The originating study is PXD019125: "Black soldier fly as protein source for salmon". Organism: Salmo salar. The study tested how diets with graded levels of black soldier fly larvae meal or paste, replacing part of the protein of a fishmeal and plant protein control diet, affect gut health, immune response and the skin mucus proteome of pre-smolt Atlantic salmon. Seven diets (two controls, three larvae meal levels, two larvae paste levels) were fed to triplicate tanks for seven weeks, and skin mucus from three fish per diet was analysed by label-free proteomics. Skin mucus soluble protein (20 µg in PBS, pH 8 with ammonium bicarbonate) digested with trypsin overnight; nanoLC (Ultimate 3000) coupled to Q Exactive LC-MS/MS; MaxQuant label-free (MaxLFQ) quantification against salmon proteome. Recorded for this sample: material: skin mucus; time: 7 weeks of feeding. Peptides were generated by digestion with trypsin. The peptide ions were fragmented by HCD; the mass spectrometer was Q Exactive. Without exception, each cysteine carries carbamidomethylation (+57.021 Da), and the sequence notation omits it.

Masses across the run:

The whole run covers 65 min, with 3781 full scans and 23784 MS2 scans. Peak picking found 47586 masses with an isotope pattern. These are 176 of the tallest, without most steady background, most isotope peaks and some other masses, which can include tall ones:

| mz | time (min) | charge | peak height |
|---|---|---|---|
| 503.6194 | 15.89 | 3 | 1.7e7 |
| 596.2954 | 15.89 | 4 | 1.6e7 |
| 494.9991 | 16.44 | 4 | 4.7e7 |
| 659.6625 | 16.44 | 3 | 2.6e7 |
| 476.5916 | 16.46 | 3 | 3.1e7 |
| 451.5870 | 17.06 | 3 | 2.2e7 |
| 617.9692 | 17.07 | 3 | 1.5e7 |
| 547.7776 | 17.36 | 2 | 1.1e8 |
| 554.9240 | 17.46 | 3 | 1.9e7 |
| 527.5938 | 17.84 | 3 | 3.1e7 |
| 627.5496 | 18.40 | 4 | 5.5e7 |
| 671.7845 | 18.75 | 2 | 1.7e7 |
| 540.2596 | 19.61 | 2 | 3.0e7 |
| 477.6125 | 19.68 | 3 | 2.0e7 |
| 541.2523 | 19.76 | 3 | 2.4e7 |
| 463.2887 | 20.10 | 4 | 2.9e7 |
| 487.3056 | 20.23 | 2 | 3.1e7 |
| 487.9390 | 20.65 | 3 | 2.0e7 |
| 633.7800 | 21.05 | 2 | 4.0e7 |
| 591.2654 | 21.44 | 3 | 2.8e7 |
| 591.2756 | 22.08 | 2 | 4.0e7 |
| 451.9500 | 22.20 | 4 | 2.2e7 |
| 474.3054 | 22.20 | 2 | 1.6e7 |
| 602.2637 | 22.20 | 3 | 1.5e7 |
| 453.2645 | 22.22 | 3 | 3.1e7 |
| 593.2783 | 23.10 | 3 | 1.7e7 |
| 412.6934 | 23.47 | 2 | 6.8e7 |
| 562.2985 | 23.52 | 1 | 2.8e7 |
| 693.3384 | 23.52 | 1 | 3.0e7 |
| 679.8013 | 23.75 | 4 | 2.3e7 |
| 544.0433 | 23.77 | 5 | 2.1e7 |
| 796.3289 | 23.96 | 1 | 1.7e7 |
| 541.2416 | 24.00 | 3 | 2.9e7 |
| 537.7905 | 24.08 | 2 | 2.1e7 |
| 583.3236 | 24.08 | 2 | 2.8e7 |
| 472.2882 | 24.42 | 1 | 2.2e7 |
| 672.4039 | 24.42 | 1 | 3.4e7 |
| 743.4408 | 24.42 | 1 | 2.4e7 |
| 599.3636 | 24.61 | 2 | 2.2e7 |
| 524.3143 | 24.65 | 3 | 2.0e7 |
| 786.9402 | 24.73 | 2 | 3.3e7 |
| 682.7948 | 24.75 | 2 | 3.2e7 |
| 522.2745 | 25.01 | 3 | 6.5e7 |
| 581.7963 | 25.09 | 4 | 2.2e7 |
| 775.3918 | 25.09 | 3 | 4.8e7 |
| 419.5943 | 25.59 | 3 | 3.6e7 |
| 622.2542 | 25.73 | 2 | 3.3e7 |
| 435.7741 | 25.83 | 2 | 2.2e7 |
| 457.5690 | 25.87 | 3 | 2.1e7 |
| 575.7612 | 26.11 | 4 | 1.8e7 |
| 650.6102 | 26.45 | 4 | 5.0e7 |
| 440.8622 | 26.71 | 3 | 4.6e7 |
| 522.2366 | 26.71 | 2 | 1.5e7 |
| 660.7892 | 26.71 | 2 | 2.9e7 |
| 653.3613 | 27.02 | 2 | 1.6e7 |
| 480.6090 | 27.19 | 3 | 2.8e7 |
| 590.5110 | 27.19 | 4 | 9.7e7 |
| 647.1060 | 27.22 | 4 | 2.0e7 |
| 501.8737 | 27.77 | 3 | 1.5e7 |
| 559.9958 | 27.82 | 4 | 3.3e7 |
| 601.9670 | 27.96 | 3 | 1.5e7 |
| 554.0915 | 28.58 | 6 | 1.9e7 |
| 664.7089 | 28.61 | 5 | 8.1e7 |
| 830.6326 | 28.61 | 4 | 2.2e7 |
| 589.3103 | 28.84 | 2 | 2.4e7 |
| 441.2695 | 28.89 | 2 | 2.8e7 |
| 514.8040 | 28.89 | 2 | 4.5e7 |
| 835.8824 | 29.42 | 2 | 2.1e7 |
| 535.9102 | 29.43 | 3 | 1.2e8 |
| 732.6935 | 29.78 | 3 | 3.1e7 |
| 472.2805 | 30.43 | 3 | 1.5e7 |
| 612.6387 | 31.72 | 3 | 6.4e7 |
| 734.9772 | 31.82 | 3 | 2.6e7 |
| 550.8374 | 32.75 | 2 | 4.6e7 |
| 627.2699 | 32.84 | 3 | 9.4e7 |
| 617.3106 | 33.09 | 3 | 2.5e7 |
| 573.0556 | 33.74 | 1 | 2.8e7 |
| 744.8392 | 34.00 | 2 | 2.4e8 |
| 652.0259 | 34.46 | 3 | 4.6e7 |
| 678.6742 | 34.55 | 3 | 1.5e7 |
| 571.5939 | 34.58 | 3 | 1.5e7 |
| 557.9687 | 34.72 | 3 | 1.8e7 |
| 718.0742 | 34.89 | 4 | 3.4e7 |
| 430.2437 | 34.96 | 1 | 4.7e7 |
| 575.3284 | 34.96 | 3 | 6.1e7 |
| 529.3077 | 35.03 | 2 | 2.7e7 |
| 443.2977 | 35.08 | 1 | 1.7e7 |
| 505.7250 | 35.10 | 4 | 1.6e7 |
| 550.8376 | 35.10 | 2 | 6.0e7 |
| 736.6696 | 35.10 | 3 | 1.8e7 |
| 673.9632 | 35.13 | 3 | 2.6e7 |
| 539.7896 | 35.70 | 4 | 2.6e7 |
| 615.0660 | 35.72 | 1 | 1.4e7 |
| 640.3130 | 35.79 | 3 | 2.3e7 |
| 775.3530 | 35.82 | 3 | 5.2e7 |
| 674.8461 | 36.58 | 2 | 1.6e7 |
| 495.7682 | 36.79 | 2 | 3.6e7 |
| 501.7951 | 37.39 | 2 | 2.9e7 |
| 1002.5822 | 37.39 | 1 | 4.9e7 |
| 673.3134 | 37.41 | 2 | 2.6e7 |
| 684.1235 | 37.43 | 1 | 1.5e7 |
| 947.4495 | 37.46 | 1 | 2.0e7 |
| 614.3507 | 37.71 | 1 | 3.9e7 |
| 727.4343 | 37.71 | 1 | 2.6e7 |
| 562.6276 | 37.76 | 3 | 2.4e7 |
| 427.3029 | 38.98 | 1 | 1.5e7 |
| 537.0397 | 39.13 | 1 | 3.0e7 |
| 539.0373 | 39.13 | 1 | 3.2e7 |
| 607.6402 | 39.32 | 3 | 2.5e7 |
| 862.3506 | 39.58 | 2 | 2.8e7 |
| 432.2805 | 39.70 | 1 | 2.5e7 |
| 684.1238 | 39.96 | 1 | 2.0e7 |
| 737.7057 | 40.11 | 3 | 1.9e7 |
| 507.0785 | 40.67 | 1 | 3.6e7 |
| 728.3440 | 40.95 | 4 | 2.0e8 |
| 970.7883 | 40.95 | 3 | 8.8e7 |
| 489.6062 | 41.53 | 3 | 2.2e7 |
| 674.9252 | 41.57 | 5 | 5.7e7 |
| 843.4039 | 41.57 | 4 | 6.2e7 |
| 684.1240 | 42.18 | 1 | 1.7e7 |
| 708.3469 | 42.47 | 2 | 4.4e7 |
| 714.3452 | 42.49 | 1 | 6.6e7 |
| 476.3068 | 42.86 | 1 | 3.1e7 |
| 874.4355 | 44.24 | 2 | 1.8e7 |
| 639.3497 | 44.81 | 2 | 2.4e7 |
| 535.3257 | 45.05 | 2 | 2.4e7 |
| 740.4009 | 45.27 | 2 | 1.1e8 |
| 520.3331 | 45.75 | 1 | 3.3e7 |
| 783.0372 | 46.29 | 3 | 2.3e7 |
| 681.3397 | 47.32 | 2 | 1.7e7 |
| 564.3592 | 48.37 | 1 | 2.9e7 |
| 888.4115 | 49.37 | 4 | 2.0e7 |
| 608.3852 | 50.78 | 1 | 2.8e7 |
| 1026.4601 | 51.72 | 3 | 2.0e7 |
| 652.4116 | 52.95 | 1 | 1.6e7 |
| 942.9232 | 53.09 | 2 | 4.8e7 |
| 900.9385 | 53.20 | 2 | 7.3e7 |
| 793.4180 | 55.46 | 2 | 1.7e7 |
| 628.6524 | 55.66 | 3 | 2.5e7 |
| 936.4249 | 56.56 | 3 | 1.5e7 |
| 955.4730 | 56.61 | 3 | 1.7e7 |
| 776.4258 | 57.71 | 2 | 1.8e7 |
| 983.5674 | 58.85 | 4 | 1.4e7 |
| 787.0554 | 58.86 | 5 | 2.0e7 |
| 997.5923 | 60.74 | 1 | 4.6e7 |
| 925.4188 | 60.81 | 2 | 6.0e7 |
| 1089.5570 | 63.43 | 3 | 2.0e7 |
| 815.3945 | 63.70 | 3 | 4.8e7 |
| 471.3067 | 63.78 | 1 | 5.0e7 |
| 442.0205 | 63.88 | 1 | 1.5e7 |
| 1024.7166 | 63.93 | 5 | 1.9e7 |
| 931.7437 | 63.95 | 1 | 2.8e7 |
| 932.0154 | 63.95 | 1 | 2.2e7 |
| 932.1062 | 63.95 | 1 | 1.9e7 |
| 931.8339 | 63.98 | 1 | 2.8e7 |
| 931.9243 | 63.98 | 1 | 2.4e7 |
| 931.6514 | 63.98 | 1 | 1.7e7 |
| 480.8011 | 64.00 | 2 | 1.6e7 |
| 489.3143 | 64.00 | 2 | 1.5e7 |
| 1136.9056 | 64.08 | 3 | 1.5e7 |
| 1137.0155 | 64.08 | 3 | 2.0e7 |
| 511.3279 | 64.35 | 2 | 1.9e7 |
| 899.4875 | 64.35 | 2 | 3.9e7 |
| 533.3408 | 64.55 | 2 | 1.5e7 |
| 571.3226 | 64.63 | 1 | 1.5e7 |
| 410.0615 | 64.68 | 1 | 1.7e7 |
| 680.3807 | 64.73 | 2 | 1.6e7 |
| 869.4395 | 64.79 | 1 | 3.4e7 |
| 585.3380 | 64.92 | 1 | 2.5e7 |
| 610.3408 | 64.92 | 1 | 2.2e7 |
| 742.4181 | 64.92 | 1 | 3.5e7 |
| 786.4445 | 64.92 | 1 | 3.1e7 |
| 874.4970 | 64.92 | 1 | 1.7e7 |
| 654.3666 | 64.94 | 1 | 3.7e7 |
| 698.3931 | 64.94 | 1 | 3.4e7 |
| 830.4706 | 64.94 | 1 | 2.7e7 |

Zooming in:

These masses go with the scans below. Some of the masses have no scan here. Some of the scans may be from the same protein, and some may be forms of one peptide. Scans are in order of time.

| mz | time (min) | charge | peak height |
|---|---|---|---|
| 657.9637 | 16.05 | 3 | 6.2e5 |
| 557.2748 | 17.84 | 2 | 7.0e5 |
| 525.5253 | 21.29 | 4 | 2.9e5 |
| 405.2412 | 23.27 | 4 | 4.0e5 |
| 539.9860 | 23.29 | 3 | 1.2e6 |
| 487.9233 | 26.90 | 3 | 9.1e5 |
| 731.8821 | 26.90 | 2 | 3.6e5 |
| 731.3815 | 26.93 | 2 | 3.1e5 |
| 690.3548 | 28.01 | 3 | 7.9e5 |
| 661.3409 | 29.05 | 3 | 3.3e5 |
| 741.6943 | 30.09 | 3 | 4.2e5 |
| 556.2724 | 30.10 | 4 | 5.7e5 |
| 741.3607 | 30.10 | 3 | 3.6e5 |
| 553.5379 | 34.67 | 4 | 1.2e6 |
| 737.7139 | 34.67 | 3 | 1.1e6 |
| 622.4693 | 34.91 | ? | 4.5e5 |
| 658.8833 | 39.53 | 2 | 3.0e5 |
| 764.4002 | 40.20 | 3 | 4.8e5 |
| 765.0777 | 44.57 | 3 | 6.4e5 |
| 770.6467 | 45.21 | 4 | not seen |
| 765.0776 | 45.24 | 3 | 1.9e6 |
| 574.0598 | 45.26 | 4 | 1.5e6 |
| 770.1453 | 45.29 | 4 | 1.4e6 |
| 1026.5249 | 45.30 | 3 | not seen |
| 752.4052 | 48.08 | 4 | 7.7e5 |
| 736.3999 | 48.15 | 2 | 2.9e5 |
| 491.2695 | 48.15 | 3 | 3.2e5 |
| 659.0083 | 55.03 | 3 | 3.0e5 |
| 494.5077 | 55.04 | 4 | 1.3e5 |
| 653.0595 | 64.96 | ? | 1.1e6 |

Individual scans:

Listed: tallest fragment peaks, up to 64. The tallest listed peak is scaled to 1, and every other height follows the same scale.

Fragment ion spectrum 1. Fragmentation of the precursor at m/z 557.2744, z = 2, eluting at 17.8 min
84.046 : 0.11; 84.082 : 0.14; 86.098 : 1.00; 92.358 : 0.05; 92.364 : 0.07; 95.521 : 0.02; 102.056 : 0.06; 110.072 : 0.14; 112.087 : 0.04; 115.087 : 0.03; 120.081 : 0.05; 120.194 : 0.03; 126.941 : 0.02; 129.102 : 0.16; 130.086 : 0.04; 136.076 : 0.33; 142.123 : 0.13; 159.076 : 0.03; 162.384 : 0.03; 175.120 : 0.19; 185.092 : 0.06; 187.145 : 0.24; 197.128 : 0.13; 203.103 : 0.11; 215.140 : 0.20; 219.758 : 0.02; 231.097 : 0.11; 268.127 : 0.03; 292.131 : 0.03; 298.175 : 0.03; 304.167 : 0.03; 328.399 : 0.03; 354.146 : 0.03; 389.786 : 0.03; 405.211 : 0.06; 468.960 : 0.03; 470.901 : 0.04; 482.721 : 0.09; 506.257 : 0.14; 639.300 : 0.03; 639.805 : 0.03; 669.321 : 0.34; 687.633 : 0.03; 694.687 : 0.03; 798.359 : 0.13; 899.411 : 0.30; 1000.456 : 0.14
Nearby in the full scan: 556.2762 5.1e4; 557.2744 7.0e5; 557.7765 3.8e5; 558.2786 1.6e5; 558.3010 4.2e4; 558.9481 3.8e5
Annotation:
m/z 175.120: y1 +R
m/z 304.167: y2 +E
m/z 405.211: y3 +T
m/z 506.257: y4 +T
m/z 669.321: y5 +Y
m/z 798.359: y6 +E
m/z 899.411: y7 +T
m/z 1000.456: y8 +T
m/z 215.140: b2 +IT
m/z 197.128: b2-H2O
m/z 298.175: b3-H2O
m/z 187.145: a2
m/z 185.092: int. TT-H2O
m/z 203.103: int. TT
m/z 231.097: int. TE
m/z 84.046: imm(E-H2O)
m/z 86.098: imm(L/I)
m/z 102.056: imm(E)
m/z 112.087: imm(R-NH3)
m/z 136.076: imm(Y)
Candidates:
#1 ITTEYTTER (99%)
Protein: Protein POF1B isoform X1 (LOC106567888, A0A1S3LQT1)

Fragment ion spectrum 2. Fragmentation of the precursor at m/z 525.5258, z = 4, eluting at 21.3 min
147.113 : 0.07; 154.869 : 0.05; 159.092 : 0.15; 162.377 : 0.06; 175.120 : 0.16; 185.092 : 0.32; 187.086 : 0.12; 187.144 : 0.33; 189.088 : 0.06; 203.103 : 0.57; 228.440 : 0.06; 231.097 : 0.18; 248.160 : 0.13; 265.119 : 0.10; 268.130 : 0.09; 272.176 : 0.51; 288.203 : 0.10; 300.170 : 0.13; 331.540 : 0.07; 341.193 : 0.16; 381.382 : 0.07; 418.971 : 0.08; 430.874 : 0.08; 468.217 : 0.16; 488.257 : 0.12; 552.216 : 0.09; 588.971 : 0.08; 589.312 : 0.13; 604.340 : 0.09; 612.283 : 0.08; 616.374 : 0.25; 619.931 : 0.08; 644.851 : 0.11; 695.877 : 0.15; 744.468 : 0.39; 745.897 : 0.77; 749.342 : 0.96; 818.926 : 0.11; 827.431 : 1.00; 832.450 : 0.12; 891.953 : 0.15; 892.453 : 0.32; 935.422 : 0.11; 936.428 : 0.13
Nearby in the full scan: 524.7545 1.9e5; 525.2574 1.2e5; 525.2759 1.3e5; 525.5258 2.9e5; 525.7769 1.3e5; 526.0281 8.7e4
Annotation:
m/z 175.120: y1 +R
m/z 288.203: y2 +L
m/z 616.374: y5 +SLQ
m/z 744.468: y6 +K
m/z 644.851: y11²⁺
m/z 745.897: y13²⁺ +TT
m/z 827.431: y14²⁺ +Y
m/z 891.953: y15²⁺ +E
m/z 818.926: y14-NH3²⁺
m/z 187.144: a2
m/z 892.453: y15²⁺ M+1
Candidates:
#1 ITTEYTTERSGDKSLQLR selected as M+1 (90%)
Protein: Protein POF1B isoform X1 (LOC106567888, A0A1S3LQT1)

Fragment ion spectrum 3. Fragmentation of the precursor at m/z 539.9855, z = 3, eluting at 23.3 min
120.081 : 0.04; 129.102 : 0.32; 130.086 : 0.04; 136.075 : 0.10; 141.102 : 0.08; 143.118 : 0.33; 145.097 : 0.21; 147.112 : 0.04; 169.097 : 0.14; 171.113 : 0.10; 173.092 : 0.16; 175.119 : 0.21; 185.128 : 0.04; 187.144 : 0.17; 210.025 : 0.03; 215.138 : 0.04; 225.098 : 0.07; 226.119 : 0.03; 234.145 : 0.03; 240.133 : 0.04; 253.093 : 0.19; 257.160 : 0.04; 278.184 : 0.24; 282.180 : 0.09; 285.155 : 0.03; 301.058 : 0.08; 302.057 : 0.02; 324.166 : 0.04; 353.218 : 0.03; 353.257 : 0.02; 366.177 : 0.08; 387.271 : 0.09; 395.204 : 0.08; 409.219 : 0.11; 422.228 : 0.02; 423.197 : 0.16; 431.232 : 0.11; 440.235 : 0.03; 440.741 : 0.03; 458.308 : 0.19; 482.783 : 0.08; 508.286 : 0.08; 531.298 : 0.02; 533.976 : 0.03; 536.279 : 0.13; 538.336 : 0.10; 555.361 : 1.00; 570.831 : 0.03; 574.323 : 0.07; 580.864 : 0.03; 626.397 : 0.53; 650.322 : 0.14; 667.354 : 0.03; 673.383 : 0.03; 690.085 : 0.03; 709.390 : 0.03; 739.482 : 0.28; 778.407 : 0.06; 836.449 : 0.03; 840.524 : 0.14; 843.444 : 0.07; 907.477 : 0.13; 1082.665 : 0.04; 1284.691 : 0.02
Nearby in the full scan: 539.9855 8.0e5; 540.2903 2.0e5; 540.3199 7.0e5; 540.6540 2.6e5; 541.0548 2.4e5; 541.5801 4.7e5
Annotation:
m/z 175.119: y1 +R
m/z 387.271: y3 +LV
m/z 458.308: y4 +A
m/z 555.361: y5 +P
m/z 278.184: y5²⁺
m/z 626.397: y6 +A
m/z 739.482: y7 +I
m/z 840.524: y8 +T
m/z 1082.665: y10 +NK
m/z 171.113: b2 +AV
m/z 423.197: b4 +DH
m/z 536.279: b5 +I
m/z 650.322: b6 +N
m/z 440.235: b8²⁺ +KT
m/z 257.160: y2-NH3
m/z 538.336: y5-NH3
m/z 431.232: b8-H2O²⁺
m/z 143.118: a2
m/z 395.204: a4
m/z 508.286: a5
m/z 533.976: precursor-H2O³⁺
m/z 141.102: int. AP-CO
m/z 169.097: int. AP
m/z 185.128: int. IA
m/z 187.144: int. TI-CO
m/z 215.138: int. TI
m/z 225.098: int. DH-CO
m/z 240.133: int. APA
m/z 253.093: int. DH
m/z 282.180: int. IAP
m/z 353.218: int. IAPA
m/z 366.177: int. DHI
m/z 440.741: b8²⁺ M+1
Candidates:
#1 AVDHINKTIAPALVR (99%)
Protein: phosphopyruvate hydratase (ENOA, B5X1B5)

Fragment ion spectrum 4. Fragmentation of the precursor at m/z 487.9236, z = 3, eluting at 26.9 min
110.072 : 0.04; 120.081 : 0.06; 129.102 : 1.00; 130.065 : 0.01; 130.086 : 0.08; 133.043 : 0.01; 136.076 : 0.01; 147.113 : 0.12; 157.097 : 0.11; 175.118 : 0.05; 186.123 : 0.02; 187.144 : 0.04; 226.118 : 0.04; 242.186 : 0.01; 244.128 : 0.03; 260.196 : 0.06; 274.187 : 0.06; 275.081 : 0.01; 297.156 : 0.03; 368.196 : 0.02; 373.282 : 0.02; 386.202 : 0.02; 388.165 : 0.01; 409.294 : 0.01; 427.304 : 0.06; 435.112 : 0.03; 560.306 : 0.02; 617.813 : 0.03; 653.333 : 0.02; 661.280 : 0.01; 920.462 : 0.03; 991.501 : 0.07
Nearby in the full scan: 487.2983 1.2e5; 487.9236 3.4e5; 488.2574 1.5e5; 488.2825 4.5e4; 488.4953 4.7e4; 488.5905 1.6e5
Annotation:
m/z 147.113: y1 +K
m/z 260.196: y2 +L
m/z 373.282: y3 +L
m/z 187.144: y3²⁺
m/z 920.462: y7
m/z 991.501: y8 +A
m/z 560.306: y9²⁺ +K
m/z 617.813: y10²⁺ +D
m/z 653.333: y11²⁺ +A
m/z 157.097: b2 +GV
m/z 130.086: y1-NH3
m/z 242.186: y2-H2O
m/z 129.102: a2
m/z 244.128: int. DK
m/z 275.081: int. CN
m/z 386.202: int. ADKA
m/z 388.165: int. NCL
m/z 435.112: int. CNC
m/z 133.043: imm(C(cam))
Candidates:
#1 GVADKACNCLLLK (99%)
Protein: phosphopyruvate hydratase (ENOA, B5X1B5)

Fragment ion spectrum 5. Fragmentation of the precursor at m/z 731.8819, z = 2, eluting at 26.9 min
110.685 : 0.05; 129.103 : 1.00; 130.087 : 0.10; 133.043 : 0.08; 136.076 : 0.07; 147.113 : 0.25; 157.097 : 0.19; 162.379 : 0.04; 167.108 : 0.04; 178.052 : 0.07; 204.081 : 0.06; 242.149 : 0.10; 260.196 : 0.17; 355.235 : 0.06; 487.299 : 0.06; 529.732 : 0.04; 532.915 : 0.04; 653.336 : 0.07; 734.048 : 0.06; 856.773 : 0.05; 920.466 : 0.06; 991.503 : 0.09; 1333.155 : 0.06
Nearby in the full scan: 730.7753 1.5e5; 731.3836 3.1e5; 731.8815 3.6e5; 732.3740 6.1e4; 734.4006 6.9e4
Annotation:
m/z 147.113: y1 +K
m/z 260.196: y2 +L
m/z 920.466: y7
m/z 991.503: y8 +A
m/z 653.336: y11²⁺ +ADK
m/z 157.097: b2 +GV
m/z 130.087: y1-NH3
m/z 129.103: a2
m/z 133.043: imm(C(cam))
Candidates:
#1 GVADKACNCLLLK selected as M+1 (90%)
Protein: phosphopyruvate hydratase (ENOA, B5X1B5)

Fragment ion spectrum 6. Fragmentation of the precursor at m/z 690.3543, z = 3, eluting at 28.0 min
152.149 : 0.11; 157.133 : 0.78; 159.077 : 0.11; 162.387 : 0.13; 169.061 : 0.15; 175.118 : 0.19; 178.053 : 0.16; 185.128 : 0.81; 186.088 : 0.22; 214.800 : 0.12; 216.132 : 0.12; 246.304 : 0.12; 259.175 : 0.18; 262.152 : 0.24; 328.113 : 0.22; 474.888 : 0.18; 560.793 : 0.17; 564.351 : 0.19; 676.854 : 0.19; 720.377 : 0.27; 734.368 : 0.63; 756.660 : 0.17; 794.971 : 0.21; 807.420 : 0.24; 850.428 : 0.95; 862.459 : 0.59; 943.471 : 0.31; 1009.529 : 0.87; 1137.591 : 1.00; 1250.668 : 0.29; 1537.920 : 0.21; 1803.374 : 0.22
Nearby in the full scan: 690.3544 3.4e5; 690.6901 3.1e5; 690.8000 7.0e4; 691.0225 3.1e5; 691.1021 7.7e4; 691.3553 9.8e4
Annotation:
m/z 175.118: y1 +R
m/z 262.152: y2 +S
m/z 734.368: y6
m/z 862.459: y7 +K
m/z 1009.529: y8 +F
m/z 1137.591: y9 +Q
m/z 1250.668: y10 +I
m/z 850.428: y15²⁺
m/z 185.128: b2 +LA
m/z 157.133: a2
m/z 186.088: int. GQ
Candidates:
#1 LAGQSSSSTIQFKTEELSR (99%)
Protein: Protein POF1B isoform X1 (LOC106567888, A0A1S3LQT1)

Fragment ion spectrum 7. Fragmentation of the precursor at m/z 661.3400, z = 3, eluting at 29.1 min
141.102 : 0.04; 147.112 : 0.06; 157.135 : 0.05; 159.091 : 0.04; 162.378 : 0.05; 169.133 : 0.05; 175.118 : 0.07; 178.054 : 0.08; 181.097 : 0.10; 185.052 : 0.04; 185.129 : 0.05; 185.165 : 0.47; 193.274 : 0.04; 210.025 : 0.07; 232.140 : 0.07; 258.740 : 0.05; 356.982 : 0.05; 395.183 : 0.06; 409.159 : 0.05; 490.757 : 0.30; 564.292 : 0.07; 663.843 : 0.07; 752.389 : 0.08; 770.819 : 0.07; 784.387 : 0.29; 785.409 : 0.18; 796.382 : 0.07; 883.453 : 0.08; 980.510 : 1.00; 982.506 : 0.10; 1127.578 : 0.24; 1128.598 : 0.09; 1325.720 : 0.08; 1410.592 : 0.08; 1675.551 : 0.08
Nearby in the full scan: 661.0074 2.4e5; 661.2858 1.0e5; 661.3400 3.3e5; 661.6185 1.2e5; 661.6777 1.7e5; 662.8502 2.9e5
Annotation:
m/z 175.118: y1 +R
m/z 232.140: y2 +G
m/z 784.387: y7
m/z 883.453: y8 +V
m/z 980.510: y9 +P
m/z 490.757: y9²⁺
m/z 1127.578: y10 +F
m/z 564.292: y10²⁺
m/z 185.165: a2
Candidates:
#1 VIQSNNPTFPVGCHVVGR selected as M+1 (85%)
Protein: Prostaglandin reductase 1 (LOC106608861, A0A1S3SDV1)

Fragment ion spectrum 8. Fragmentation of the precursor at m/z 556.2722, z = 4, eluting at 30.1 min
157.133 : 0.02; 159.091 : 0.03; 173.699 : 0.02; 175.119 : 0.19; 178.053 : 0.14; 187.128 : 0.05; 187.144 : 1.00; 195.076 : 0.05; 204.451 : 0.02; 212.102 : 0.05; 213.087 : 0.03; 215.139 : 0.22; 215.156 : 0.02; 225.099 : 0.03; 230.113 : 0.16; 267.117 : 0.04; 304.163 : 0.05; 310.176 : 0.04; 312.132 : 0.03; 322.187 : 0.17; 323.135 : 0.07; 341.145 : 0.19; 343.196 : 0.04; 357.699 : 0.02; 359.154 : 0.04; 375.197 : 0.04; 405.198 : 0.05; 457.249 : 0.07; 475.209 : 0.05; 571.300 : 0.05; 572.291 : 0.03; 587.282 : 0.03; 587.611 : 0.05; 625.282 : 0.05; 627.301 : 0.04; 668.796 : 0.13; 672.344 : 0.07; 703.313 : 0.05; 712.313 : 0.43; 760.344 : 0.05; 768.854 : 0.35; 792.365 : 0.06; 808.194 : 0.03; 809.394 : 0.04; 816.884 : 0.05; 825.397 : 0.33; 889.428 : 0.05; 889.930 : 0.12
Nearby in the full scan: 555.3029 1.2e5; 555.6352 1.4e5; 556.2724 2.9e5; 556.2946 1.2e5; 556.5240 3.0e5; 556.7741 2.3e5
Annotation:
m/z 175.119: y1 +R
m/z 322.187: y2 +F
m/z 809.394: y6
m/z 405.198: y6²⁺
m/z 625.282: y10²⁺
m/z 668.796: y11²⁺ +S
m/z 712.313: y12²⁺ +S
m/z 475.209: y12³⁺
m/z 768.854: y13²⁺ +L
m/z 825.397: y14²⁺ +L
m/z 889.428: y15²⁺ +Q
m/z 215.139: b2 +TL
m/z 792.365: y6-NH3
m/z 703.313: y12-H2O²⁺
m/z 760.344: y13-NH3²⁺
m/z 816.884: y14-NH3²⁺
m/z 187.144: a2
m/z 212.102: int. TQ-H2O
m/z 225.099: int. SH
m/z 230.113: int. TQ
m/z 312.132: int. SSH
m/z 341.145: int. ETQ-H2O
m/z 343.196: int. TQL
m/z 359.154: int. ETQ
Candidates:
#1 TLETQLLSSHSTDSDREFR (99%)
Protein: Protein POF1B isoform X1 (LOC106567888, A0A1S3LQT1)

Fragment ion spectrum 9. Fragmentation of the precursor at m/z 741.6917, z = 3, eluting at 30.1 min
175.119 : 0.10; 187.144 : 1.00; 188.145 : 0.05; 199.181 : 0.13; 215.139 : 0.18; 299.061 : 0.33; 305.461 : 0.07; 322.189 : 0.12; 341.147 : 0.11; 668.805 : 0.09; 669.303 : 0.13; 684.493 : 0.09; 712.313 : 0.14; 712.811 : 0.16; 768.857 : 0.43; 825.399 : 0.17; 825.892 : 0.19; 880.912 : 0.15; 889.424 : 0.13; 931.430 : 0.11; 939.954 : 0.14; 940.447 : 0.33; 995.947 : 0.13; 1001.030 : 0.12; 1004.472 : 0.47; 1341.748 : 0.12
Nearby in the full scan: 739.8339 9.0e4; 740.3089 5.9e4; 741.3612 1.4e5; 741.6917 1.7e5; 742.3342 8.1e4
Annotation:
m/z 175.119: y1 +R
m/z 322.189: y2 +F
m/z 668.805: y11²⁺
m/z 712.313: y12²⁺ +S
m/z 768.857: y13²⁺ +L
m/z 825.399: y14²⁺ +L
m/z 889.424: y15²⁺ +Q
m/z 939.954: y16²⁺ +T
m/z 1004.472: y17²⁺ +E
m/z 215.139: b2 +TL
m/z 880.912: y15-NH3²⁺
m/z 931.430: y16-NH3²⁺
m/z 995.947: y17-NH3²⁺
m/z 187.144: a2
m/z 669.303: y11²⁺ M+1
m/z 712.811: y12²⁺ M+1
m/z 940.447: y16²⁺ M+1
Candidates:
#1 TLETQLLSSHSTDSDREFR selected as M+1 (99%)
Protein: Protein POF1B isoform X1 (LOC106567888, A0A1S3LQT1)

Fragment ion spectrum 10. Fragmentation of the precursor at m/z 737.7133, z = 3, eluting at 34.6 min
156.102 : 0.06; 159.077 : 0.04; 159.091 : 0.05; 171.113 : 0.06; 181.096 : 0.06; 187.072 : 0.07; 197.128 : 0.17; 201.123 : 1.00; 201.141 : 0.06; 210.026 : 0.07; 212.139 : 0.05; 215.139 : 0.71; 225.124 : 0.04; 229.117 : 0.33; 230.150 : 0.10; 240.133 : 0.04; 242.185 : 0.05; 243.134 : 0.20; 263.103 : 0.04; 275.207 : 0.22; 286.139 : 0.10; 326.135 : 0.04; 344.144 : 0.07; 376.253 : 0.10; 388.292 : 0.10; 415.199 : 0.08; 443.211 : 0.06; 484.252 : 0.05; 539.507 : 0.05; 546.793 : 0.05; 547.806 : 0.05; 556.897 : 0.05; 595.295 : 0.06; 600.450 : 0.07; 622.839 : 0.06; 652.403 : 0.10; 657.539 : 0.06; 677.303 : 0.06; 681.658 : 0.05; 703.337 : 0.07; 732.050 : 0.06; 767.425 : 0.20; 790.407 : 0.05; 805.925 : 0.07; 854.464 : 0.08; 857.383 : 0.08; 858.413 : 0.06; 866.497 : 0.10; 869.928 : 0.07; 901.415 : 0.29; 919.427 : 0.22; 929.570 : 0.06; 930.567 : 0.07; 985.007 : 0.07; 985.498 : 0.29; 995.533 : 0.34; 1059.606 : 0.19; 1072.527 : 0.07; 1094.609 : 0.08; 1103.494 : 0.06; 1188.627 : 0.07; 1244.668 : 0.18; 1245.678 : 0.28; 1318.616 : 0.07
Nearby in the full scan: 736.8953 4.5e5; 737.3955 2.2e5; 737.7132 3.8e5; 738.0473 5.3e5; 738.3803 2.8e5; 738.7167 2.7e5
Annotation:
m/z 275.207: y2 +KK
m/z 376.253: y3 +T
m/z 652.403: y5 +LY
m/z 767.425: y6 +D
m/z 866.497: y7 +V
m/z 995.533: y8 +E
m/z 1094.609: y9 +V
m/z 547.806: y9²⁺
m/z 985.007: y17²⁺
m/z 243.134: b2 +EI
m/z 919.427: b8
m/z 225.124: b2-H2O
m/z 901.415: b8-H2O
m/z 215.139: a2
m/z 326.135: int. EVD-H2O
m/z 344.144: int. EVD
m/z 443.211: int. VEVD
Candidates:
#1 EIFDSRGNPTVEVDLYTKK (99%)
Protein: phosphopyruvate hydratase (ENOA, B5X1B5)

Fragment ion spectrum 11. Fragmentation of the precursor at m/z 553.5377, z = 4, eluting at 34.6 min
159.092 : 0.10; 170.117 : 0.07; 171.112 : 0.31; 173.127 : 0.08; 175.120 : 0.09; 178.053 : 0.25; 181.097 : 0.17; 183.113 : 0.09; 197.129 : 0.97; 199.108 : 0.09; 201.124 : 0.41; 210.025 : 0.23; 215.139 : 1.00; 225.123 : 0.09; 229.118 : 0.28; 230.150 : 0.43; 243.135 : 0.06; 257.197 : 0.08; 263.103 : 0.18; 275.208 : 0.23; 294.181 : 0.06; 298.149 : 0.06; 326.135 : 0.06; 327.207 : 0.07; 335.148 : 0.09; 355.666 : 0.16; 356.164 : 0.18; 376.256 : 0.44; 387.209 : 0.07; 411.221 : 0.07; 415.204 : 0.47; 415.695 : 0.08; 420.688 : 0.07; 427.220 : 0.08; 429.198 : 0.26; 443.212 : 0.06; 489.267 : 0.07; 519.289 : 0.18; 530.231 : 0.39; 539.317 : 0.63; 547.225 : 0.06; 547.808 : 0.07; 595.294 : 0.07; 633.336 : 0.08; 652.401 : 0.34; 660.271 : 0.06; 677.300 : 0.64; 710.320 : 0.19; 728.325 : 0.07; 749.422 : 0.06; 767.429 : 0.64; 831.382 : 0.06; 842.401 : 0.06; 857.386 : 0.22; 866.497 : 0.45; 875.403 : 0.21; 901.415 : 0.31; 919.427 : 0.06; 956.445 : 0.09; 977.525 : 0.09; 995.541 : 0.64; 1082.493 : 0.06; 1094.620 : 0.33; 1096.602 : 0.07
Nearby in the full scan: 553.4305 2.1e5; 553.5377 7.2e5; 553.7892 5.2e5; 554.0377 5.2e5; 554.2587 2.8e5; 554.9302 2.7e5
Same neutral mass as scan 10, in a different charge state and at about the same time. Recurring here: scan 10's b8, y2, y3, y5, y6, y7, y8 and y9²⁺.
Annotation:
m/z 275.208: y2 +KK
m/z 376.256: y3 +T
m/z 539.317: y4 +Y
m/z 652.401: y5 +L
m/z 767.429: y6 +D
m/z 866.497: y7 +V
m/z 995.541: y8 +E
m/z 547.808: y9²⁺ +V
m/z 243.135: b2 +EI
m/z 919.427: b8
m/z 257.197: y2-H2O
m/z 749.422: y6-H2O
m/z 977.525: y8-H2O
m/z 489.267: y8-H2O²⁺
m/z 225.123: b2-H2O
m/z 901.415: b8-H2O
m/z 215.139: a2
m/z 171.112: int. PT-CO
m/z 173.127: int. TV-CO
m/z 181.097: int. PT-H2O
m/z 183.113: int. TV-H2O
m/z 199.108: int. PT
m/z 201.124: int. TV
m/z 229.118: int. VE
m/z 230.150: int. TK
m/z 263.103: int. FD
m/z 415.204: int. SRGN
m/z 427.220: int. PTVE
m/z 443.212: int. VEVD
Candidates:
#1 EIFDSRGNPTVEVDLYTKK (99%)
Protein: phosphopyruvate hydratase (ENOA, B5X1B5)

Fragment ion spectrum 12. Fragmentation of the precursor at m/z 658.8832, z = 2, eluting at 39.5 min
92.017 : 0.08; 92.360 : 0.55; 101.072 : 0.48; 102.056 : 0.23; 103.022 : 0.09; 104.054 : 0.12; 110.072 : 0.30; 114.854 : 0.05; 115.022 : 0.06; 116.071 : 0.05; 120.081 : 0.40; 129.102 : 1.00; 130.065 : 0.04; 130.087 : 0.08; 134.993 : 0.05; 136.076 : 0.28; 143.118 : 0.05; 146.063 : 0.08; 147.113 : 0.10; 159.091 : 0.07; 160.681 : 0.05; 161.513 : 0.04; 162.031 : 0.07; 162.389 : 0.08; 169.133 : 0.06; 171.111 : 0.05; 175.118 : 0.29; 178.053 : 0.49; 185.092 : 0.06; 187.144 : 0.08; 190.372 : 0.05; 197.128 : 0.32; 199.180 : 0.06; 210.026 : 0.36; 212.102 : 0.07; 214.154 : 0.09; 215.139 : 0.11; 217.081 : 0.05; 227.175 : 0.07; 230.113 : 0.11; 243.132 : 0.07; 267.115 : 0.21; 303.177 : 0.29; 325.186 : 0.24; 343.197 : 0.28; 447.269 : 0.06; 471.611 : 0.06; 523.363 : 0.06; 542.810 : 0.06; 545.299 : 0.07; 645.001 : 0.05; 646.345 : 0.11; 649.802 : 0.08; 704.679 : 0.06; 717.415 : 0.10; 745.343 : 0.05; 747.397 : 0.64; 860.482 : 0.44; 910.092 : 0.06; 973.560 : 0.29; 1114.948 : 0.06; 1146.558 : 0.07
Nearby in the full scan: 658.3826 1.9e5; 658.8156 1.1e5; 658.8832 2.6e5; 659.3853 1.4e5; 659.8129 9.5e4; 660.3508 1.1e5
Annotation:
m/z 175.118: y1 +R
m/z 303.177: y2 +Q
m/z 545.299: y4 +LE
m/z 646.345: y5 +T
m/z 747.397: y6 +T
m/z 860.482: y7 +L
m/z 973.560: y8 +L
m/z 215.139: b2 +IT
m/z 343.197: b3 +Q
m/z 542.810: y9-NH3²⁺
m/z 197.128: b2-H2O
m/z 325.186: b3-H2O
m/z 187.144: a2
m/z 101.072: imm(Q)
m/z 102.056: imm(E)
Candidates:
#1 ITQLLTTLEQR selected as M+1 (99%)
Protein: Protein POF1B isoform X1 (LOC106567888, A0A1S3LQT1)

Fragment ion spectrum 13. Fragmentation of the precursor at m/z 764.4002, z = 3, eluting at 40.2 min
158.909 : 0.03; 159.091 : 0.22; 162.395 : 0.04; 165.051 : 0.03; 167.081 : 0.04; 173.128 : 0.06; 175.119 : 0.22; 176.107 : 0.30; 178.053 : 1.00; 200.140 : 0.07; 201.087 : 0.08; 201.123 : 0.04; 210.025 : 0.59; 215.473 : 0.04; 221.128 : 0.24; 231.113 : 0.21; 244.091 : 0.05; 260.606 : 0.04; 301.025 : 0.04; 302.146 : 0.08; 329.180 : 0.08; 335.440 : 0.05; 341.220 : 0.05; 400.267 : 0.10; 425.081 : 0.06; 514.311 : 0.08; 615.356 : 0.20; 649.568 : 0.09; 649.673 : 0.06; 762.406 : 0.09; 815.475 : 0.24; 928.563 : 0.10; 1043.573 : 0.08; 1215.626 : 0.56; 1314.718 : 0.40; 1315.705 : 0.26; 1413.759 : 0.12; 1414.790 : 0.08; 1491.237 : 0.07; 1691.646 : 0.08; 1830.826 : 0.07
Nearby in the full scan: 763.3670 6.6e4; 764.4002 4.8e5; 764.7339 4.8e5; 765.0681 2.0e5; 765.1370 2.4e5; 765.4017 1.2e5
Annotation:
m/z 175.119: y1 +R
m/z 400.267: y3 +PK
m/z 514.311: y4 +N
m/z 615.356: y5 +T
m/z 815.475: y7 +TV
m/z 928.563: y8 +L
m/z 1043.573: y9 +D
m/z 1215.626: y11 +GD
m/z 1314.718: y12 +V
m/z 1413.759: y13 +V
m/z 762.406: y14-H2O²⁺
m/z 231.113: b2-H2O
m/z 302.146: b3-H2O
m/z 221.128: a2
m/z 173.128: int. SI-CO
m/z 201.087: int. AE
m/z 201.123: int. SI
m/z 329.180: int. SIQ
m/z 341.220: int. IQV
Candidates:
#1 FTAETSIQVVGDDLTVTNPKR (99%)
Protein: phosphopyruvate hydratase (ENOA, B5X1B5)

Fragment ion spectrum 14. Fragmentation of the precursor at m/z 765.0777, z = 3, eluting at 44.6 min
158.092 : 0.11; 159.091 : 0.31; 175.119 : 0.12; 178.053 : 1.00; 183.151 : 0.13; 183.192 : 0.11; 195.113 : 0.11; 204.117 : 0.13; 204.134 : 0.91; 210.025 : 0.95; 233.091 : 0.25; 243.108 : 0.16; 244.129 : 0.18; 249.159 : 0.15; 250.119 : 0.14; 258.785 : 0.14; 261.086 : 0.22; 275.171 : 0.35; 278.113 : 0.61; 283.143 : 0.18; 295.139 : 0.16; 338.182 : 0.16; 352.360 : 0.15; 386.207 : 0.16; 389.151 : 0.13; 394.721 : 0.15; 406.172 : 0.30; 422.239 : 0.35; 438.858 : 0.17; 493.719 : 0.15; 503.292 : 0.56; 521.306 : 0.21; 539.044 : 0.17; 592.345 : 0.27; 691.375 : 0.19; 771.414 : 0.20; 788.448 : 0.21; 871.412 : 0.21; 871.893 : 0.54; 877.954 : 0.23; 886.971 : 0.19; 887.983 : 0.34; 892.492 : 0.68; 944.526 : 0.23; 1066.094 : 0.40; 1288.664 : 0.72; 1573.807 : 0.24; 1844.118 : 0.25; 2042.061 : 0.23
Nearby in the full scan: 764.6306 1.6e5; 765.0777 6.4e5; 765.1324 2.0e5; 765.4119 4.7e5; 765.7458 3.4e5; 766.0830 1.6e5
Annotation:
m/z 204.134: y2 +GK
m/z 275.171: y3 +A
m/z 422.239: y4 +F
m/z 521.306: y5 +V
m/z 592.345: y6 +A
m/z 892.492: y9 +GDK
m/z 503.292: y10²⁺ +L
m/z 887.983: y16²⁺
m/z 944.526: y17²⁺ +I
m/z 278.113: b2 +YN
m/z 406.172: b3 +Q
m/z 788.448: b6 +ILR
m/z 394.721: b6²⁺
m/z 1288.664: b10
m/z 1573.807: b13 +LGD
m/z 886.971: b15²⁺ +KA
m/z 261.086: b2-NH3
m/z 389.151: b3-NH3
m/z 771.414: b6-NH3
m/z 386.207: b6-NH3²⁺
m/z 877.954: b15-H2O²⁺
m/z 250.119: a2
m/z 243.108: int. NQ
m/z 244.129: int. DK
Candidates:
#1 YNQILRIEEELGDKAVFAGK (50%)
#2 YNQLLRIEEELGDKAVFAGK (50%)
The I/L forms fit the peaks equally well.
Protein: phosphopyruvate hydratase (ENOA, B5X1B5)

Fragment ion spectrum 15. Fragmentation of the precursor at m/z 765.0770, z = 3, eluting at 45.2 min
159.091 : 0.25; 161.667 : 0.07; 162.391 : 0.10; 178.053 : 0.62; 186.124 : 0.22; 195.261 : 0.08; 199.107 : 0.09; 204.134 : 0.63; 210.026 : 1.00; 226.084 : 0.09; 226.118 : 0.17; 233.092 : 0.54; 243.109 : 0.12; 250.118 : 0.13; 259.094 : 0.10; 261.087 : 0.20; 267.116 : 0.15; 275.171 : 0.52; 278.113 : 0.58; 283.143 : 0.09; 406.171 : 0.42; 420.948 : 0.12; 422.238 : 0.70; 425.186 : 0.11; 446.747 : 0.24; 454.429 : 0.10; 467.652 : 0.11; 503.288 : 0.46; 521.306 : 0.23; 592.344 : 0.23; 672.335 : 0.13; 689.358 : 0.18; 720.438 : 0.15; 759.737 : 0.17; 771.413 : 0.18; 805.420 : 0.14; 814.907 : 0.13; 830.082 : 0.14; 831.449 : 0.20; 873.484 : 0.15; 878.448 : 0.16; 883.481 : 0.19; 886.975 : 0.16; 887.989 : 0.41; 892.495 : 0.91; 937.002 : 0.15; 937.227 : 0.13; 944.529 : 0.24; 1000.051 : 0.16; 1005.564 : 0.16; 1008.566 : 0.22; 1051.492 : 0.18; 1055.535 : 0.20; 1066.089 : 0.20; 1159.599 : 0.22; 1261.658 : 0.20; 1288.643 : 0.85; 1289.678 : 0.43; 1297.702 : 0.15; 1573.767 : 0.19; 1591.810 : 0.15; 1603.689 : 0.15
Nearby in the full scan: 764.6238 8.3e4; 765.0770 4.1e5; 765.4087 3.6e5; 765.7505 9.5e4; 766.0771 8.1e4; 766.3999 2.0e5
Annotation:
m/z 204.134: y2 +GK
m/z 275.171: y3 +A
m/z 422.238: y4 +F
m/z 521.306: y5 +V
m/z 592.344: y6 +A
m/z 720.438: y7 +K
m/z 892.495: y9 +GD
m/z 446.747: y9²⁺
m/z 1005.564: y10 +L
m/z 503.288: y10²⁺
m/z 831.449: y15²⁺
m/z 887.989: y16²⁺ +L
m/z 944.529: y17²⁺ +I
m/z 1008.566: y18²⁺ +Q
m/z 278.113: b2 +YN
m/z 406.171: b3 +Q
m/z 1159.599: b9
m/z 1288.643: b10 +E
m/z 1573.767: b13 +LGD
m/z 186.124: y2-H2O
m/z 1000.051: y18-NH3²⁺
m/z 261.087: b2-NH3
m/z 771.413: b6-NH3
m/z 878.448: b15-NH3²⁺
m/z 250.118: a2
m/z 243.109: int. NQ
m/z 259.094: int. EE
Candidates:
#1 YNQILRIEEELGDKAVFAGK (50%)
#2 YNQLLRIEEELGDKAVFAGK (50%)
The I/L forms fit the peaks equally well.
Protein: phosphopyruvate hydratase (ENOA, B5X1B5)

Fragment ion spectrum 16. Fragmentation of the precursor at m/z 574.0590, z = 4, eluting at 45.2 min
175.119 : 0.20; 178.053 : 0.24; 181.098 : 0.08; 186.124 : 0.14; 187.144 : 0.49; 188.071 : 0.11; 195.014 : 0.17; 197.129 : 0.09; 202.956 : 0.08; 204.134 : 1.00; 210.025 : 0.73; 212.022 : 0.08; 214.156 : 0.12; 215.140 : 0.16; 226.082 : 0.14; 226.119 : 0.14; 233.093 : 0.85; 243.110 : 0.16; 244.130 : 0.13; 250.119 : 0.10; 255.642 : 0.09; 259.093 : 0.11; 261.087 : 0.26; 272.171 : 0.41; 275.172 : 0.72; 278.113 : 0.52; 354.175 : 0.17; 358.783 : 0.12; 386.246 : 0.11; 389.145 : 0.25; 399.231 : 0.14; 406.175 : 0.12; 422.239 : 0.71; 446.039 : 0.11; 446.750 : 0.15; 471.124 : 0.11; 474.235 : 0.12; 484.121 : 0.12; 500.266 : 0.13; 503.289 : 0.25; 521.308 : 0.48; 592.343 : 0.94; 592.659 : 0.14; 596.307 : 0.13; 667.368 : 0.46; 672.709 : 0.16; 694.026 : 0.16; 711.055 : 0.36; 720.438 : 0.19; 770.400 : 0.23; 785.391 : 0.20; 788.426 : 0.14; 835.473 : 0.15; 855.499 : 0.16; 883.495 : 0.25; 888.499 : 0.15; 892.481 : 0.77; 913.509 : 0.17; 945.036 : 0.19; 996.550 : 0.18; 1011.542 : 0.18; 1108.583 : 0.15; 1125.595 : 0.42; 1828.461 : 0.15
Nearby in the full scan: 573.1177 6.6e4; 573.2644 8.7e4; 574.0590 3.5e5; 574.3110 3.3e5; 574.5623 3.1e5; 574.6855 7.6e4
Annotation:
m/z 204.134: y2 +GK
m/z 275.172: y3 +A
m/z 422.239: y4 +F
m/z 521.308: y5 +V
m/z 592.343: y6 +A
m/z 720.438: y7 +K
m/z 835.473: y8 +D
m/z 892.481: y9 +G
m/z 446.750: y9²⁺
m/z 503.289: y10²⁺ +L
m/z 672.709: y18³⁺
m/z 278.113: b2 +YN
m/z 406.175: b3 +Q
m/z 186.124: y2-H2O
m/z 261.087: b2-NH3
m/z 389.145: b3-NH3
m/z 250.119: a2
m/z 243.110: int. NQ
m/z 244.130: int. DK
m/z 259.093: int. EE
Candidates:
#1 YNQILRIEEELGDKAVFAGK (50%)
#2 YNQLLRIEEELGDKAVFAGK (50%)
The I/L forms fit the peaks equally well.
Protein: phosphopyruvate hydratase (ENOA, B5X1B5)

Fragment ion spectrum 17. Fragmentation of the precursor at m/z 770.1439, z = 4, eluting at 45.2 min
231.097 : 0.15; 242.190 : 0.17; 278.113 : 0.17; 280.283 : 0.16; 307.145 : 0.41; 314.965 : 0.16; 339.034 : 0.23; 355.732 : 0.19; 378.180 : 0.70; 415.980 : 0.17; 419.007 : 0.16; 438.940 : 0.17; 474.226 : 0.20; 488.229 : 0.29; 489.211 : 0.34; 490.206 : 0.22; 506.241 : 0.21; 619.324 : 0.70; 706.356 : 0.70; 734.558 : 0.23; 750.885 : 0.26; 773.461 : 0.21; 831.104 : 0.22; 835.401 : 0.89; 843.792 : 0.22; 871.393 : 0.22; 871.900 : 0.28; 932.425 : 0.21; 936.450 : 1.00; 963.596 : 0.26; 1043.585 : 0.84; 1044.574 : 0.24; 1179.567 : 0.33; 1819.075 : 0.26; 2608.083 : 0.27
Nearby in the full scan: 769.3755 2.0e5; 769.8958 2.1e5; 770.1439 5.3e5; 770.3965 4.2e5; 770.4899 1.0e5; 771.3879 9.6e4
Annotation:
m/z 307.145: y2 +CK
m/z 378.180: y3 +A
m/z 506.241: y4 +Q
m/z 619.324: y5 +L
m/z 706.356: y6 +S
m/z 835.401: y7 +E
m/z 936.450: y8 +T
m/z 1179.567: y11 +GSV
m/z 488.229: y4-H2O
m/z 489.211: y4-NH3
m/z 231.097: int. TE
Candidates:
#1 GVADKACNCLLLKVNQIGSVTESLQACK selected as M+1 (75%)
#2 GVADKACNCLLLKVN(+0.98)QIGSVTESLQACK (5%)
#3 GVADKACN(+0.98)CLLLKVNQIGSVTESLQACK (5%)
Either deamidation, or the instrument picked a heavier isotope.
Protein: phosphopyruvate hydratase (ENOA, B5X1B5)

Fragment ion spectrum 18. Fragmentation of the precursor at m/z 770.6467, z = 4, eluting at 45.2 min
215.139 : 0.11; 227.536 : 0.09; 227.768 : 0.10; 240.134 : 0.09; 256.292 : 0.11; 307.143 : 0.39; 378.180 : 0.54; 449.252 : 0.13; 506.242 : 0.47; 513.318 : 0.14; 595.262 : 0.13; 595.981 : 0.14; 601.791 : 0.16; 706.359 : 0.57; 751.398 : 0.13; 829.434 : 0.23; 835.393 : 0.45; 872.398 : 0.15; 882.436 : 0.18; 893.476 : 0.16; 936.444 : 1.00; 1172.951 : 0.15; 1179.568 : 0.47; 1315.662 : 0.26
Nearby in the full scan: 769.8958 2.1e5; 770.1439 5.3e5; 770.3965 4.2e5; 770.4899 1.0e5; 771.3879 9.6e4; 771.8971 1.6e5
Annotation:
m/z 307.143: y2 +CK
m/z 378.180: y3 +A
m/z 506.242: y4 +Q
m/z 706.359: y6 +SL
m/z 835.393: y7 +E
m/z 936.444: y8 +T
m/z 1179.568: y11 +GSV
m/z 601.791: b11²⁺
m/z 1315.662: b12 +L
Candidates:
#1 GVADKACNCLLLKVNQIGSVTESLQACK selected as M+3 (80%)
#2 GVADKACNCLLLKVN(+0.98)QIGSVTESLQACK selected as M+2 (5%)
Either deamidation, or the instrument picked a heavier isotope.
Protein: phosphopyruvate hydratase (ENOA, B5X1B5)

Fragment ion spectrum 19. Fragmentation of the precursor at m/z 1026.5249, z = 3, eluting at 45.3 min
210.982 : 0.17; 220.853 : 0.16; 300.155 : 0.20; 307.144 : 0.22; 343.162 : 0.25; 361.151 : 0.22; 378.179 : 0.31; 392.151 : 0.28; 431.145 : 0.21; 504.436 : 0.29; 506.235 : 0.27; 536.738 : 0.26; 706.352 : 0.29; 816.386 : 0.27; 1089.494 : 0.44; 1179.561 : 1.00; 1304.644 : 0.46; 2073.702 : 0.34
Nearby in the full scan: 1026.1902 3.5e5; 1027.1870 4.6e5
Annotation:
m/z 307.144: y2 +CK
m/z 378.179: y3 +A
m/z 506.235: y4 +Q
m/z 706.352: y6 +SL
m/z 1179.561: y11
m/z 343.162: b4
m/z 1089.494: b10
m/z 361.151: y3-NH3
m/z 536.738: b10-NH3²⁺
Candidates:
#1 GVADKACNCLLLKVNQIGSVTESLQACK selected as M+1 (90%)
Protein: phosphopyruvate hydratase (ENOA, B5X1B5)

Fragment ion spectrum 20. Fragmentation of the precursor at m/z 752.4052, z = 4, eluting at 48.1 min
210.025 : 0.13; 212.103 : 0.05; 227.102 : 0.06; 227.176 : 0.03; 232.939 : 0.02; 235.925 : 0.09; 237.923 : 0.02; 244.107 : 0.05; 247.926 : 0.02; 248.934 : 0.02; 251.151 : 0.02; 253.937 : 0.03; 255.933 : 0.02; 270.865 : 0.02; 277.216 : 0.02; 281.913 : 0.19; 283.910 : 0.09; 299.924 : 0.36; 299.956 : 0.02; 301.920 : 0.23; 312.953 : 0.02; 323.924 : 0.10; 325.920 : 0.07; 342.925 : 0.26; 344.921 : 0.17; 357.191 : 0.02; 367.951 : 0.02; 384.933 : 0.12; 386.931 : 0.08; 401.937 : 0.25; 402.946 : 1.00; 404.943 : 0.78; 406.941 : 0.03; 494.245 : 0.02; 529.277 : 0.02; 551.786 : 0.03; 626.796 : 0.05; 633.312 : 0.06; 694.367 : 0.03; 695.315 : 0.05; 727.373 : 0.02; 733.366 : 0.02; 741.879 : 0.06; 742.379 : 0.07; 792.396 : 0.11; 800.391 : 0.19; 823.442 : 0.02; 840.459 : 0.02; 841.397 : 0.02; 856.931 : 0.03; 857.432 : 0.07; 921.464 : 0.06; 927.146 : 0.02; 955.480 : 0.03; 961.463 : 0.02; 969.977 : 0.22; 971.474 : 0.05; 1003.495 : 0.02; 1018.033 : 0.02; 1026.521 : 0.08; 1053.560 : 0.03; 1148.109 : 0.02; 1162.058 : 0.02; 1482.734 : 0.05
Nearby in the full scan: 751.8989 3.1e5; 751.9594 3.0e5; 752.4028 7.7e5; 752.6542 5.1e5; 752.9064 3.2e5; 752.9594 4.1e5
Annotation:
m/z 841.397: y9
m/z 1053.560: y11 +VI
m/z 1482.734: y15
m/z 741.879: y15²⁺
m/z 251.151: b2 +HI
m/z 792.396: b8
m/z 1003.495: b10 +PN
m/z 551.786: b11²⁺ +V
m/z 733.366: y15-NH3²⁺
m/z 742.379: y15²⁺ M+1
Candidates:
#1 HIADLAGNPNVILPVPAFNVINGGSHAGNK (60%)
Protein: phosphopyruvate hydratase (ENOA, B5X1B5), if the peptide is right

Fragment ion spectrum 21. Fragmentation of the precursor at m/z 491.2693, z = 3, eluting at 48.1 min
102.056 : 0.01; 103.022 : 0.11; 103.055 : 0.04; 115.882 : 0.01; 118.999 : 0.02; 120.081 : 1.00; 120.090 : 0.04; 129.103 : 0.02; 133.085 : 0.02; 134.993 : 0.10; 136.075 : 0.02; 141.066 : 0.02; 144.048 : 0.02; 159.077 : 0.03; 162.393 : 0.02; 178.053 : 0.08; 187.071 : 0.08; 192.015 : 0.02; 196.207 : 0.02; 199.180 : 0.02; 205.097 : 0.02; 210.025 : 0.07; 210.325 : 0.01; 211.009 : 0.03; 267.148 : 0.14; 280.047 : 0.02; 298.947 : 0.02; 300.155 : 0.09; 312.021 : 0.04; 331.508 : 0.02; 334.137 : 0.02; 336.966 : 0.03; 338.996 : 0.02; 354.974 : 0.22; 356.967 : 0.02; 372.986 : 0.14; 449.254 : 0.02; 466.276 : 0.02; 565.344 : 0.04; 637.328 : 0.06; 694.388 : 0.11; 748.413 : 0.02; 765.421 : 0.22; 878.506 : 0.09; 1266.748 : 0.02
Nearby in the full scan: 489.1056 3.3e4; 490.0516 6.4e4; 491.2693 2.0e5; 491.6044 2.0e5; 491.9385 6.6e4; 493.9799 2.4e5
Annotation:
m/z 466.276: y3 +YRK
m/z 565.344: y4 +V
m/z 694.388: y5 +E
m/z 765.421: y6 +A
m/z 878.506: y7 +L
m/z 129.103: y1-H2O
m/z 449.254: y3-NH3
m/z 267.148: a2
m/z 159.077: int. GE-CO
m/z 187.071: int. GE
m/z 205.097: int. FG
m/z 300.155: int. GEL
m/z 334.137: int. FGE
m/z 102.056: imm(E)
m/z 120.081: imm(F)
m/z 136.075: imm(Y)
Candidates:
#1 FFGELLAEVYRK (90%)
Protein: Protein POF1B isoform X1 (LOC106567888, A0A1S3LQT1)

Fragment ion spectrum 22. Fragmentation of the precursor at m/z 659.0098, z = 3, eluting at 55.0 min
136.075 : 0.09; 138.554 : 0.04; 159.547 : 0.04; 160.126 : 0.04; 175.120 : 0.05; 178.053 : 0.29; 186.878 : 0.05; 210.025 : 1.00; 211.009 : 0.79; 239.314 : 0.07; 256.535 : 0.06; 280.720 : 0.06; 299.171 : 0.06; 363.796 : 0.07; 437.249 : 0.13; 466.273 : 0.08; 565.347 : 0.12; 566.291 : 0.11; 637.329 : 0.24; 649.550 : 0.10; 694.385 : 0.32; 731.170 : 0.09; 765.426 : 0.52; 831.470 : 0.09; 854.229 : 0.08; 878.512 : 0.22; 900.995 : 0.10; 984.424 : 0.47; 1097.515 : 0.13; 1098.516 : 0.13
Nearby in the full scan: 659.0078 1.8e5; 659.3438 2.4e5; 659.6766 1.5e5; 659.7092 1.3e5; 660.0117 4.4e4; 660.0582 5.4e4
Relative to scan 21, the neutral mass is about 503.22 Da heavier. Recurring here: that scan's y3, y4, y5, y6 and y7.
Annotation:
m/z 466.273: y3 +YRK
m/z 565.347: y4 +V
m/z 694.385: y5 +E
m/z 765.426: y6 +A
m/z 878.512: y7 +L
m/z 984.424: b8
m/z 1097.515: b9 +L
m/z 136.075: imm(Y)
m/z 1098.516: b9 M+1
Candidates:
#1 MDTRFFGELLAEVYRK (90%)
Protein: Protein POF1B isoform X1 (LOC106567888, A0A1S3LQT1)

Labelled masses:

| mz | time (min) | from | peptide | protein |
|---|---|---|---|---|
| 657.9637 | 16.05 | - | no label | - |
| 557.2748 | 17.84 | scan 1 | ITTEYTTER | Protein POF1B isoform X1 (A0A1S3LQT1) |
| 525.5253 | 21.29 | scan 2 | ITTEYTTERSGDKSLQLR selected as M+1 | Protein POF1B isoform X1 (A0A1S3LQT1) |
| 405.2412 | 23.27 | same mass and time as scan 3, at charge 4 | AVDHINKTIAPALVR | ENOA |
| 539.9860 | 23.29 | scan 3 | AVDHINKTIAPALVR | ENOA |
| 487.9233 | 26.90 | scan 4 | GVADKACNCLLLK | ENOA |
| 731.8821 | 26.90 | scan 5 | GVADKACNCLLLK selected as M+1 | ENOA |
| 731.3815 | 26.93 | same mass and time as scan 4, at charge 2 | GVADKACNCLLLK | ENOA |
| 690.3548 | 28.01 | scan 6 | LAGQSSSSTIQFKTEELSR | Protein POF1B isoform X1 (A0A1S3LQT1) |
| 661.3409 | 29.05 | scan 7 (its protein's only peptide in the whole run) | VIQSNNPTFPVGCHVVGR selected as M+1 | Prostaglandin reductase 1 (A0A1S3SDV1) (rests on one peptide) |
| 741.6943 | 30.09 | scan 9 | TLETQLLSSHSTDSDREFR selected as M+1 | Protein POF1B isoform X1 (A0A1S3LQT1) |
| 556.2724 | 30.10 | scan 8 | TLETQLLSSHSTDSDREFR | Protein POF1B isoform X1 (A0A1S3LQT1) |
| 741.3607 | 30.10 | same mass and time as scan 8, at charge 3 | TLETQLLSSHSTDSDREFR | Protein POF1B isoform X1 (A0A1S3LQT1) |
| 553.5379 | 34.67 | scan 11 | EIFDSRGNPTVEVDLYTKK | ENOA |
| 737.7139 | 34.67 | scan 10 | EIFDSRGNPTVEVDLYTKK | ENOA |
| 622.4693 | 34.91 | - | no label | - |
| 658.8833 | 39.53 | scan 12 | ITQLLTTLEQR selected as M+1 | Protein POF1B isoform X1 (A0A1S3LQT1) |
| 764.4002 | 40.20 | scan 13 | FTAETSIQVVGDDLTVTNPKR | ENOA |
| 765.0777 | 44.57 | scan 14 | YNQILRIEEELGDKAVFAGK (I or L uncertain) | ENOA |
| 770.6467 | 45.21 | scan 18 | GVADKACNCLLLKVNQIGSVTESLQACK selected as M+3 (uncertain) | ENOA |
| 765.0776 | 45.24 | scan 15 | YNQILRIEEELGDKAVFAGK (I or L uncertain) | ENOA |
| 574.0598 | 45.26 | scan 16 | YNQILRIEEELGDKAVFAGK (I or L uncertain) | ENOA |
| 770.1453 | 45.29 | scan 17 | GVADKACNCLLLKVNQIGSVTESLQACK selected as M+1 (uncertain) | ENOA |
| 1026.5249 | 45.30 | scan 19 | GVADKACNCLLLKVNQIGSVTESLQACK selected as M+1 | ENOA |
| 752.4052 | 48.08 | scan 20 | HIADLAGNPNVILPVPAFNVINGGSHAGNK (uncertain) | ENOA, if the peptide is right |
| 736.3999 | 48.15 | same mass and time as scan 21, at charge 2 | FFGELLAEVYRK | Protein POF1B isoform X1 (A0A1S3LQT1) |
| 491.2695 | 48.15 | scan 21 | FFGELLAEVYRK | Protein POF1B isoform X1 (A0A1S3LQT1) |
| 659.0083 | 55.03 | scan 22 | MDTRFFGELLAEVYRK | Protein POF1B isoform X1 (A0A1S3LQT1) |
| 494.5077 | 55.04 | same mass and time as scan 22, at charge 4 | MDTRFFGELLAEVYRK | Protein POF1B isoform X1 (A0A1S3LQT1) |
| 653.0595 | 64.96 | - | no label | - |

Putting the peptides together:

- Scans 1, 2, 6, 8, 9, 12, 21 and 22: 7 peptides of Protein POF1B isoform X1 (LOC106567888, A0A1S3LQT1). These scans cover residues 198-213, 350-368, 390-408 and 435-463 of its 537 residues.
- Scans 3, 4, 5, 10, 11, 13, 14, 15, 16, 17, 18 and 19: 6 peptides of phosphopyruvate hydratase (ENOA, B5X1B5). These scans cover residues 10-28, 65-79, 307-327, 331-358 and 407-426 of its 432 residues. Scan 20 may belong here too.